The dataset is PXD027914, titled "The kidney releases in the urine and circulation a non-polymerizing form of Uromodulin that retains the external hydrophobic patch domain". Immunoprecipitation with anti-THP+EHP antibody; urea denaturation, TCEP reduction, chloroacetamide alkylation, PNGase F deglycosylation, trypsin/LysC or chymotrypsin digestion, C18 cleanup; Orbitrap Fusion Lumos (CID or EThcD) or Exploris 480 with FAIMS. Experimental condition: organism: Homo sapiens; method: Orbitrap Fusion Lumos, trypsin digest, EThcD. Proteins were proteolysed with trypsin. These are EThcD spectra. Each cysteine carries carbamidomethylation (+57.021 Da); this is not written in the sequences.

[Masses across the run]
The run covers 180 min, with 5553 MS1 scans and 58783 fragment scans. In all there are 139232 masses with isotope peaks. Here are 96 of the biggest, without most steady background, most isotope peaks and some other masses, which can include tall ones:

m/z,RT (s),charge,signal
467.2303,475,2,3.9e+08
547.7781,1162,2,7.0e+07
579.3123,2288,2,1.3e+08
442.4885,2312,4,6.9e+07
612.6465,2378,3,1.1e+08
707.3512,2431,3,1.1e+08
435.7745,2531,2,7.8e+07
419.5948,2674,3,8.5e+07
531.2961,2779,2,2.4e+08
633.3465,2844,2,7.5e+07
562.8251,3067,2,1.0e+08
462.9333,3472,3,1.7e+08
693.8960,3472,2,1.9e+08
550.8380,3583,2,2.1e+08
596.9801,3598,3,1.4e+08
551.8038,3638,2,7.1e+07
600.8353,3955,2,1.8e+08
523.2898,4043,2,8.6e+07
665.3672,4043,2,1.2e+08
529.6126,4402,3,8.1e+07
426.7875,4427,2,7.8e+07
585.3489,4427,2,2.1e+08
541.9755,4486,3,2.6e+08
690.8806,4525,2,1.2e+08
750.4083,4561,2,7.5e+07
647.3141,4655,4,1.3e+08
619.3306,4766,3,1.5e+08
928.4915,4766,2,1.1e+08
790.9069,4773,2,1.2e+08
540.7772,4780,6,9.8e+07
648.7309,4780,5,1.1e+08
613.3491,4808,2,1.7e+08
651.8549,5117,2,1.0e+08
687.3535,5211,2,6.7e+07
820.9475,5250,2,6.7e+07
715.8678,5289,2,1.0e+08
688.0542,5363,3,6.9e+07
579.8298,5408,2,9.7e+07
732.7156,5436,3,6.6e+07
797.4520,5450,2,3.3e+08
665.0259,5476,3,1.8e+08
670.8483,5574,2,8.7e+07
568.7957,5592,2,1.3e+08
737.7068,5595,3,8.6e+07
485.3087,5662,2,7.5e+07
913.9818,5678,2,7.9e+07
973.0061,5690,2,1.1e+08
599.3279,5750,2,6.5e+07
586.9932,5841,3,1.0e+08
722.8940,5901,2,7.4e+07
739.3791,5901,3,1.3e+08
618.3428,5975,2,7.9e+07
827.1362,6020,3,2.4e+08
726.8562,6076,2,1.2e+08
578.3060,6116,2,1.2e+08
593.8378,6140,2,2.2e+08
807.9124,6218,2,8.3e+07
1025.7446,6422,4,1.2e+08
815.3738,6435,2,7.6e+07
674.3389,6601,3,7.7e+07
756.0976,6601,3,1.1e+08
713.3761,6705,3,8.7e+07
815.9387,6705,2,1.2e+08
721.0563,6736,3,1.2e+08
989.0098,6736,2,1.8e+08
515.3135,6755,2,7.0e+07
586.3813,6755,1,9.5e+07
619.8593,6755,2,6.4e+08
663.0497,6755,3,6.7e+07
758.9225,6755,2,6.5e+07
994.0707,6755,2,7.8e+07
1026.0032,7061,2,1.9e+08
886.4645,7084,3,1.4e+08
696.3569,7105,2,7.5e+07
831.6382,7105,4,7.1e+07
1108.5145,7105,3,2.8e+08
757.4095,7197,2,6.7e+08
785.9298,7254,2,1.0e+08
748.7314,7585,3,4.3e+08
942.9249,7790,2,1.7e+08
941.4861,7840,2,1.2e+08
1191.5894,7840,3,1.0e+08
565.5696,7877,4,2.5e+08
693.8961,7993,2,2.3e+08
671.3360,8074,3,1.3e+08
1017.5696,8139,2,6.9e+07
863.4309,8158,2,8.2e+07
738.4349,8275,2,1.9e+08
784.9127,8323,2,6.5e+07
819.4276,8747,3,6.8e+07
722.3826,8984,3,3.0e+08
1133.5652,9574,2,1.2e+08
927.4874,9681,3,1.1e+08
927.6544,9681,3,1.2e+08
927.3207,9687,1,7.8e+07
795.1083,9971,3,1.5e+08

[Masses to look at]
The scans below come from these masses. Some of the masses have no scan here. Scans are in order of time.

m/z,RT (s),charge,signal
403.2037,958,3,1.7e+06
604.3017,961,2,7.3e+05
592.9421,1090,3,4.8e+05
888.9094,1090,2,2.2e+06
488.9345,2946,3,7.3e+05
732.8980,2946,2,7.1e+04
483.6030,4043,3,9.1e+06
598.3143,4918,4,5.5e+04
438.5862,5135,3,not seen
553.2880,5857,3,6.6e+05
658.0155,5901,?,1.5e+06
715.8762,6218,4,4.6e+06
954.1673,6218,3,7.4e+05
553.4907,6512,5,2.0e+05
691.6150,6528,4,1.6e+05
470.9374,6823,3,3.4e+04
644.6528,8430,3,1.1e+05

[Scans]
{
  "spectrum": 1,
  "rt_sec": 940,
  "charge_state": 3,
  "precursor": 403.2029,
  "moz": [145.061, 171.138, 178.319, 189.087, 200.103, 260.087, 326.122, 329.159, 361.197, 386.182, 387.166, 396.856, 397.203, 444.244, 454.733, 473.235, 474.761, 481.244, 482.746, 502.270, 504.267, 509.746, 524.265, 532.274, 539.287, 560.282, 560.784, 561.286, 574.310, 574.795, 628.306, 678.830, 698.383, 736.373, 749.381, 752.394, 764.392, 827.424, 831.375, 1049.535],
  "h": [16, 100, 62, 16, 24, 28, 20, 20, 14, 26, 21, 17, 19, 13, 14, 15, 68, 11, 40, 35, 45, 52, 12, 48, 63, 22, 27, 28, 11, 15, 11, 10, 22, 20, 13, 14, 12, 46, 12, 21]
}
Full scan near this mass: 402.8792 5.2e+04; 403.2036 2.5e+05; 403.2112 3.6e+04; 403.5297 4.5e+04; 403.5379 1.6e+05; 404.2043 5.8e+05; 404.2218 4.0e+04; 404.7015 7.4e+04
Best candidate: SGDPVKPEHLE - near certain, 99%
Matched peaks:
b2	145.061
b3	260.087
parent-18^3	397.203
c5	473.235
y8^2	474.761
c9^2	482.746
z9^2	524.265
y9^2	532.274
c10^2	539.287
y10^2	560.784
y10^2 13C	561.286
c7	698.383
z6	736.373
y6	752.394
c8	827.424

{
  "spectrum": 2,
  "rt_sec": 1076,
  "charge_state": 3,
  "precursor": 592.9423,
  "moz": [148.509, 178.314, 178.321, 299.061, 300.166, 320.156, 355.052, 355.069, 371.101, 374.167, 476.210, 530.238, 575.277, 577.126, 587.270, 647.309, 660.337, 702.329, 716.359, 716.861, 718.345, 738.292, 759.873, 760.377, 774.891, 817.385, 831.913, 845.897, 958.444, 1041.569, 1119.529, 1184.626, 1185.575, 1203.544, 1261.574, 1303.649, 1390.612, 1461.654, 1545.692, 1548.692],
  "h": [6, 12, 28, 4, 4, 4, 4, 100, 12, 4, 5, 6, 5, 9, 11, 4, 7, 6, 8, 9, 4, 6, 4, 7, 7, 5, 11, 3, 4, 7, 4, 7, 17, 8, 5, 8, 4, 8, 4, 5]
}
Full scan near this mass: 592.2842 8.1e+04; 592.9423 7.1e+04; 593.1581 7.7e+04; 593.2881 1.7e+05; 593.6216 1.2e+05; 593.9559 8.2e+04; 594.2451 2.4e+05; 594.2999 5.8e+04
Best candidate: SGASAPSTGSNAAANEASAR - near certain, 99%
Matched peaks:
c4	320.156
b5	374.167
c7	575.277
parent-17^3	587.270
y6	647.309
z7	702.329
y7	718.345
z10	958.444
z13	1203.544
c15	1261.574
c16	1390.612
c17	1461.654
z17	1545.692
c18	1548.692

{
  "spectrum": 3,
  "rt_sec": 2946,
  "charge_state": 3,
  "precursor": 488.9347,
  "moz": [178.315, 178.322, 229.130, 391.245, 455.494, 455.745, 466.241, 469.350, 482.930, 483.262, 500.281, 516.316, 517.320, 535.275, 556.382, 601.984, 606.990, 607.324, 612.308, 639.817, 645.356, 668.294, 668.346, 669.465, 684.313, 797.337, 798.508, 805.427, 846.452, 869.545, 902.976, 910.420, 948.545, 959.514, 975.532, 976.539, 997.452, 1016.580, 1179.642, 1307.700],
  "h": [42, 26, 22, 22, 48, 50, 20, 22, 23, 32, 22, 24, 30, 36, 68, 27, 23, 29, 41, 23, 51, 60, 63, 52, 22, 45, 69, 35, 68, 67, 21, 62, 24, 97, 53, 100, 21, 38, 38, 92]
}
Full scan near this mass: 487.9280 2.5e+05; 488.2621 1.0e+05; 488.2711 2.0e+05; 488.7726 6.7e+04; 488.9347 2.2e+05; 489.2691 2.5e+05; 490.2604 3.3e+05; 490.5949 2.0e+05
Best candidate: IKPISLEAM(ox)YQR - near certain, 98%
Matched peaks:
b7^2	391.245
y3	466.241
c4	469.350
parent-18^3	482.930
parent-17^3	483.262
b9^2	500.281
c5	556.382
y10^2	612.308
z5	668.294
z11^2	668.346
c6	669.465
y5	684.313
z6	797.337
c7	798.508
c8	869.545
z7	910.420
z8	997.452
c9	1016.580
c10	1179.642
c11	1307.700

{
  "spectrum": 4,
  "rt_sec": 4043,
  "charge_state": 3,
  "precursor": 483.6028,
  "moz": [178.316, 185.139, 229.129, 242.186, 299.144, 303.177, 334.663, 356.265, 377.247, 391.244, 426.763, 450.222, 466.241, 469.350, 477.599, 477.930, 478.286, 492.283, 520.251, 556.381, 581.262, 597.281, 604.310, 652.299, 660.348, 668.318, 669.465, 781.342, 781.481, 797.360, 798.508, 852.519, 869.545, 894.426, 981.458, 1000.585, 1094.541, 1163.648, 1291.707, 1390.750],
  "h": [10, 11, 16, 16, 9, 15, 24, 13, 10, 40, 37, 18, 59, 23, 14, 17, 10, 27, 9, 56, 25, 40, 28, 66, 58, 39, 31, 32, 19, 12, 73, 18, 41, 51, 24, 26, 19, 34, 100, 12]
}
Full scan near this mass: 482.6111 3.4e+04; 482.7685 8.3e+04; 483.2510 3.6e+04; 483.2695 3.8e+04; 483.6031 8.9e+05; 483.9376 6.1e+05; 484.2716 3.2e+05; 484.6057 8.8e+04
Against scan 3, this peptide measures about 16.00 Da lighter. The peaks in common include scan 3's b7^2, c4, c5, c6, c7, c8 and y3. Moved by the same mass, divided by the ion's charge: scan 3's b9^2 to 492.283, c9 to 1000.585, c10 to 1163.648, c11 to 1291.707, y5 to 668.318.
Best candidate: IKPISLEAMYQR - near certain, 99%
Matched peaks:
b2	242.186
y4^2	299.144
y2	303.177
y5^2	334.663
c3	356.265
b7^2	391.244
b8^2	426.763
z3	450.222
y3	466.241
c4	469.350
parent-18^3	477.599
parent-17^3	477.930
b9^2	492.283
c5	556.381
z4	581.262
y4	597.281
y10^2	604.310
z5	652.299
z11^2	660.348
y5	668.318
c6	669.465
z6	781.342
b7	781.481
y6	797.360
c7	798.508
b8	852.519
c8	869.545
z7	894.426
z8	981.458
c9	1000.585
z9	1094.541
c10	1163.648
c11	1291.707

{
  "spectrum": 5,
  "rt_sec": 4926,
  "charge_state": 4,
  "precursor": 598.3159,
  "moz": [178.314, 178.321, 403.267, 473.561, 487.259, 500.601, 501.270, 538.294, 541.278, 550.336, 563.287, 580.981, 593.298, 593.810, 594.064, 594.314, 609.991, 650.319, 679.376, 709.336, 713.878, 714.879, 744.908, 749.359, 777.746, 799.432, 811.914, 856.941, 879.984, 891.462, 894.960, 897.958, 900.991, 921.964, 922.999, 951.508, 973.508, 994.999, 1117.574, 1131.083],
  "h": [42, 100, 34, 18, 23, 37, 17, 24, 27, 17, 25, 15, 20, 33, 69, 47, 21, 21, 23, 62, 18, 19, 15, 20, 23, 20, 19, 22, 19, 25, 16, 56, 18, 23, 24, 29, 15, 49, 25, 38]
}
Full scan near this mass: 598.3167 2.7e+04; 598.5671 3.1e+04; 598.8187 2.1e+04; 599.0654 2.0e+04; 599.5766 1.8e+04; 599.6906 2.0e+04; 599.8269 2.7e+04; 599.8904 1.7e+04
Best candidate: KVTGFENKDPVNVALQSGMLDK - very likely, 90%
Matched peaks:
c4	403.267
b14^3	500.601
b15^3	538.294
c5	550.336
y5	563.287
b16^3	580.981
parent-18^4	593.810
parent-17^4	594.064
parent-17^4 13C	594.314
b17^3	609.991
y6	650.319
c6	679.376
b13^2	714.879
z16^2	856.941
y8	891.462
c17^2	922.999
c18^2	951.508
z18^2	994.999
c21^2	1131.083

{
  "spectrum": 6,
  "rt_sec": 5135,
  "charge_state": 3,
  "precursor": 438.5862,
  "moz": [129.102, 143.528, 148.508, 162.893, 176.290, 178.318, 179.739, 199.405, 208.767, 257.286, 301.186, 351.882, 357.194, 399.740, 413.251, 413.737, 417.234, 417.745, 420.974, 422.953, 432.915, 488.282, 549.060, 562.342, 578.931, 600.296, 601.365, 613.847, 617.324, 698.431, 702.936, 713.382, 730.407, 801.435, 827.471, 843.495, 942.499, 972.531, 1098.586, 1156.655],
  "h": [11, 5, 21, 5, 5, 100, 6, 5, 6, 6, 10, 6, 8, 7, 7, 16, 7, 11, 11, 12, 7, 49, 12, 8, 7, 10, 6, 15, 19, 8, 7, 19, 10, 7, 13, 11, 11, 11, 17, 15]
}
Best candidate: AKGVDELLEAIR - near certain, 99%
Matched peaks:
y5^2	301.186
b7^2	357.194
b8^2	413.737
y4	488.282
b6	600.296
y5	601.365
z11^2	613.847
c6	617.324
z6	698.431
b7	713.382
c7	730.407
z7	827.471
y7	843.495
z8	942.499
c9	972.531
z10	1098.586
c11	1156.655

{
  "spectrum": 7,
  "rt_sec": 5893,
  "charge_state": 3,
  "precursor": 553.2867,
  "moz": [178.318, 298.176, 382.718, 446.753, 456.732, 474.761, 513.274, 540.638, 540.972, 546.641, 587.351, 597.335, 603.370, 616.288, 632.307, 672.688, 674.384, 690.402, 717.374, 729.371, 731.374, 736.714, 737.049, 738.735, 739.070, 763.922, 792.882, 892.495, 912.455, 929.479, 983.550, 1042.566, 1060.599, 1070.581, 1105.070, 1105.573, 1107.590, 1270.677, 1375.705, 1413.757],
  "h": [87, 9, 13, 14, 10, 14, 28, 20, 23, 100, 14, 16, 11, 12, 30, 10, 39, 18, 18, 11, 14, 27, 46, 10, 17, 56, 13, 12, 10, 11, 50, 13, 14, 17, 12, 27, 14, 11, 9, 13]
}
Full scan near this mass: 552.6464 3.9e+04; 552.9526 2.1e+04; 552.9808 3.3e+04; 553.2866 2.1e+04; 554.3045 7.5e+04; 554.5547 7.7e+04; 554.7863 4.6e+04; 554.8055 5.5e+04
Best candidate: MHLDDLAATSLETLK - toss-up, 60%; anything else - toss-up, 40%
Matched peaks:
z5	587.351
y5	603.370
z6	674.384
y6	690.402

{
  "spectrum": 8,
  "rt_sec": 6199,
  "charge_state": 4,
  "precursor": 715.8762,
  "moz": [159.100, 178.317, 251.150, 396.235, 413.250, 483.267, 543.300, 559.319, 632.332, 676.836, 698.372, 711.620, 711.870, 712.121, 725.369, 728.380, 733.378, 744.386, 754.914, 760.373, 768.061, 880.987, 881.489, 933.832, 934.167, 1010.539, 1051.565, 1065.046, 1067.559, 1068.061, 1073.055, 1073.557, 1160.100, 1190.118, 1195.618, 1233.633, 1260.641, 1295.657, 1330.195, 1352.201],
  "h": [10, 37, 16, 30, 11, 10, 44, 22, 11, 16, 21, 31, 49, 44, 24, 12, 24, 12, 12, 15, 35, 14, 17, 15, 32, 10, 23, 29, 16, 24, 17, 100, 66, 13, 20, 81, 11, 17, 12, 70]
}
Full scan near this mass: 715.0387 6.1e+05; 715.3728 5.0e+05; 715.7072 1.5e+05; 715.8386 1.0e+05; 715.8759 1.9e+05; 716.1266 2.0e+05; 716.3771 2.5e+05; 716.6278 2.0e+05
Best candidate: LHQSYNQILAQVLAAHQSNNAAEALR - very likely, 90%
Matched peaks:
z1	159.100
b2	251.150
c3	396.235
c4	483.267
z5	543.300
y5	559.319
y13^2	676.836
b12^2	698.372
parent-17^4	711.620
parent-17^4 13C	711.870
parent-17^4 13C2	712.121
z14^2	725.369
z7	728.380
y14^2	733.378
b13^2	754.914
c6	760.373
b21^3	768.061
c18^2	1010.539
z20^2	1051.565
c19^2	1067.559
c19^2 13C	1068.061
c21^2	1160.100
z22^2	1190.118
c22^2	1195.618
z23^2	1233.633
c24^2	1295.657
c25^2	1352.201

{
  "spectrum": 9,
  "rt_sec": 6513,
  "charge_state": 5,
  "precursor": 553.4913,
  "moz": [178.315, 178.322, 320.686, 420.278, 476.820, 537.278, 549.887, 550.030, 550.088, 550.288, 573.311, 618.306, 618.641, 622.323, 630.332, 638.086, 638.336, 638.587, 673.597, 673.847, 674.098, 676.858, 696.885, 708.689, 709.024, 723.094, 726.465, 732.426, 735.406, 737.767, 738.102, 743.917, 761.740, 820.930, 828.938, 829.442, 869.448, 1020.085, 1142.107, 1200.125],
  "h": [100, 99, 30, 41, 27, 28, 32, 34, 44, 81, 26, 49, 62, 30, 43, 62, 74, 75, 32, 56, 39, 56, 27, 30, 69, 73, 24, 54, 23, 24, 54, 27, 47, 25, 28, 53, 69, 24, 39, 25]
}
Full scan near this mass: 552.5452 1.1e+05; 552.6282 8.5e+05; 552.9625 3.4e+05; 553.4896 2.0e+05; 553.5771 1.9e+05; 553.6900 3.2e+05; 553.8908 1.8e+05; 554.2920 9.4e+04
Best candidate: DVLQLAASLDQGSEHPLAHAIVDHAR - toss-up, 60%; anything else - toss-up, 40%
Matched peaks:
y15^3	537.278
parent-18^5	549.887
parent-17^5	550.088
parent-17^5 13C	550.288
y17^3	618.306
y17^3 13C	618.641
y20^3	708.689
y20^3 13C	709.024
c22^3	761.740
y16^2	869.448
c22^2	1142.107

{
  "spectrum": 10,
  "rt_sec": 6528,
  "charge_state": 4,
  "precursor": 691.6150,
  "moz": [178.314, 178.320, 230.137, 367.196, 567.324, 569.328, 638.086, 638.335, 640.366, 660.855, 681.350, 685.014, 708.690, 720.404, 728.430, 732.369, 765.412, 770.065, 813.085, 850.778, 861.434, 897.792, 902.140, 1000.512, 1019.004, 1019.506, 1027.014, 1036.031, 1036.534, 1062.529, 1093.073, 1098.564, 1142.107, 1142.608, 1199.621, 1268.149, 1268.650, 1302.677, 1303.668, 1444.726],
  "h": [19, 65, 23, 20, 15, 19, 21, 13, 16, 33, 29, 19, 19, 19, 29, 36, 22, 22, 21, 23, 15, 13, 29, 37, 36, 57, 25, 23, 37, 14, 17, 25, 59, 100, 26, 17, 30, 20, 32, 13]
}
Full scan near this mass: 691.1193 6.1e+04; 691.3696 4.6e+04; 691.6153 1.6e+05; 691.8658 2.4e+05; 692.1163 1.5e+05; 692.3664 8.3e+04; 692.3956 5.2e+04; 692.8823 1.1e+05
Best candidate: DVLQLAASLDQGSEHPLAHAIVDHAR - very likely, 90%
Matched peaks:
z2	230.137
z3	367.196
b5	569.328
y24^4	638.086
y24^4 13C	638.335
b6	640.366
z12^2	660.855
y19^3	685.014
y20^3	708.690
c7	728.430
y21^3	732.369
z7	765.412
y22^3	770.065
z16^2	861.434
c19^2	1000.512
z19^2	1019.004
z19^2 13C	1019.506
y19^2	1027.014
c20^2	1036.031
c20^2 13C	1036.534
y20^2	1062.529
c22^2	1142.107
c22^2 13C	1142.608
c23^2	1199.621
c24^2	1268.149
c24^2 13C	1268.650
c25^2	1303.668
c14	1444.726

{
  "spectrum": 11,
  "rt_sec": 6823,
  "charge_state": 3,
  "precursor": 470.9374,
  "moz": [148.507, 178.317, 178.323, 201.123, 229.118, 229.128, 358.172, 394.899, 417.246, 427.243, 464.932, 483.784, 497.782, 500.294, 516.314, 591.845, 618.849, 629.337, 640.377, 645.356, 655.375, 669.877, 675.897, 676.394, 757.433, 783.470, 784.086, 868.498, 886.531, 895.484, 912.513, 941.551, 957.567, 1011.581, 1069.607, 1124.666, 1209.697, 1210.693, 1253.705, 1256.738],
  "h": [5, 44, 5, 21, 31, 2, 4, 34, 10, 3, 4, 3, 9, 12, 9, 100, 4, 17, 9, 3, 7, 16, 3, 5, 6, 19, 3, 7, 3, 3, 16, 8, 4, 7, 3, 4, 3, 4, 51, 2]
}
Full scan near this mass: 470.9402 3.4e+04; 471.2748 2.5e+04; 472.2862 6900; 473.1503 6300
Best candidate: DLPQALKEVLER - near certain, 99%
Matched peaks:
a2	201.123
b2	229.118
y10^3	394.899
y3	417.246
parent-18^3	464.932
b9^2	497.782
z4	500.294
y4	516.314
y10^2	591.845
b11^2	618.849
z5	629.337
z11^2	640.377
y5	645.356
c6	655.375
z6	757.433
c7	783.470
y7	886.531
b8	895.484
c8	912.513
z8	941.551
y8	957.567
c9	1011.581
z9	1069.607
c10	1124.666
c11	1253.705

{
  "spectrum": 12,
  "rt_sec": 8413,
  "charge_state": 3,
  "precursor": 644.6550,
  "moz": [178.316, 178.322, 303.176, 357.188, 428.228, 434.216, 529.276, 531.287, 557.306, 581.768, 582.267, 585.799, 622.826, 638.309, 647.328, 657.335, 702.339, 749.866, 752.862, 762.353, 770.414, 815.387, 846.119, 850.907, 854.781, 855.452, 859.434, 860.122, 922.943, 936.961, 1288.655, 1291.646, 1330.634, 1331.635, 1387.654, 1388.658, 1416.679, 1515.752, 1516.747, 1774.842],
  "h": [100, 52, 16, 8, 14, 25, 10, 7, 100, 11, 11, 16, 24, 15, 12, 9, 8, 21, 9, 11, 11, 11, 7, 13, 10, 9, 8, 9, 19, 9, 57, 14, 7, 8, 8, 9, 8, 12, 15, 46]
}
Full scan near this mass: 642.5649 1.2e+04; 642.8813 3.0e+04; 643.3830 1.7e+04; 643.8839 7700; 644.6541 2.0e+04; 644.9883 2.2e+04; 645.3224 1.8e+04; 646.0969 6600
Best candidate: AAWVTGAIWDVDGGVMAGR - near certain, 99%
Matched peaks:
y3	303.176
b4	428.228
y4	434.216
b5	529.276
y11^2	581.768
y11^2 13C	582.267
y12^2	638.309
y7	647.328
b7	657.335
y14^2	702.339
y15^2	752.862
y8	762.353
b8	770.414
z18^2	922.943
z13	1330.634
z13+1	1331.635
z14	1387.654
z14+1	1388.658
c14	1416.679
c15	1515.752
c15 13C	1516.747
c18	1774.842

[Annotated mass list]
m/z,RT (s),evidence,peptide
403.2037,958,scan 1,SGDPVKPEHLE
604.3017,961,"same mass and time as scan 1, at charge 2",SGDPVKPEHLE
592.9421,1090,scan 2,SGASAPSTGSNAAANEASAR
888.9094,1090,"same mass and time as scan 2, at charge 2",SGASAPSTGSNAAANEASAR
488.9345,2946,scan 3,IKPISLEAM(ox)YQR
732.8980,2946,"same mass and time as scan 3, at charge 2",IKPISLEAM(ox)YQR
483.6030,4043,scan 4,IKPISLEAMYQR
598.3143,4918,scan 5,KVTGFENKDPVNVALQSGMLDK
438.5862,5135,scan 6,AKGVDELLEAIR
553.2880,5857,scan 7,MHLDDLAATSLETLK (uncertain)
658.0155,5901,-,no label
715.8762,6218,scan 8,LHQSYNQILAQVLAAHQSNNAAEALR
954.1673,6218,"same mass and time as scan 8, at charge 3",LHQSYNQILAQVLAAHQSNNAAEALR
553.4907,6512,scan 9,DVLQLAASLDQGSEHPLAHAIVDHAR (uncertain)
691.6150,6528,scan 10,DVLQLAASLDQGSEHPLAHAIVDHAR
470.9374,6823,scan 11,DLPQALKEVLER
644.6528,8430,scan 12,AAWVTGAIWDVDGGVMAGR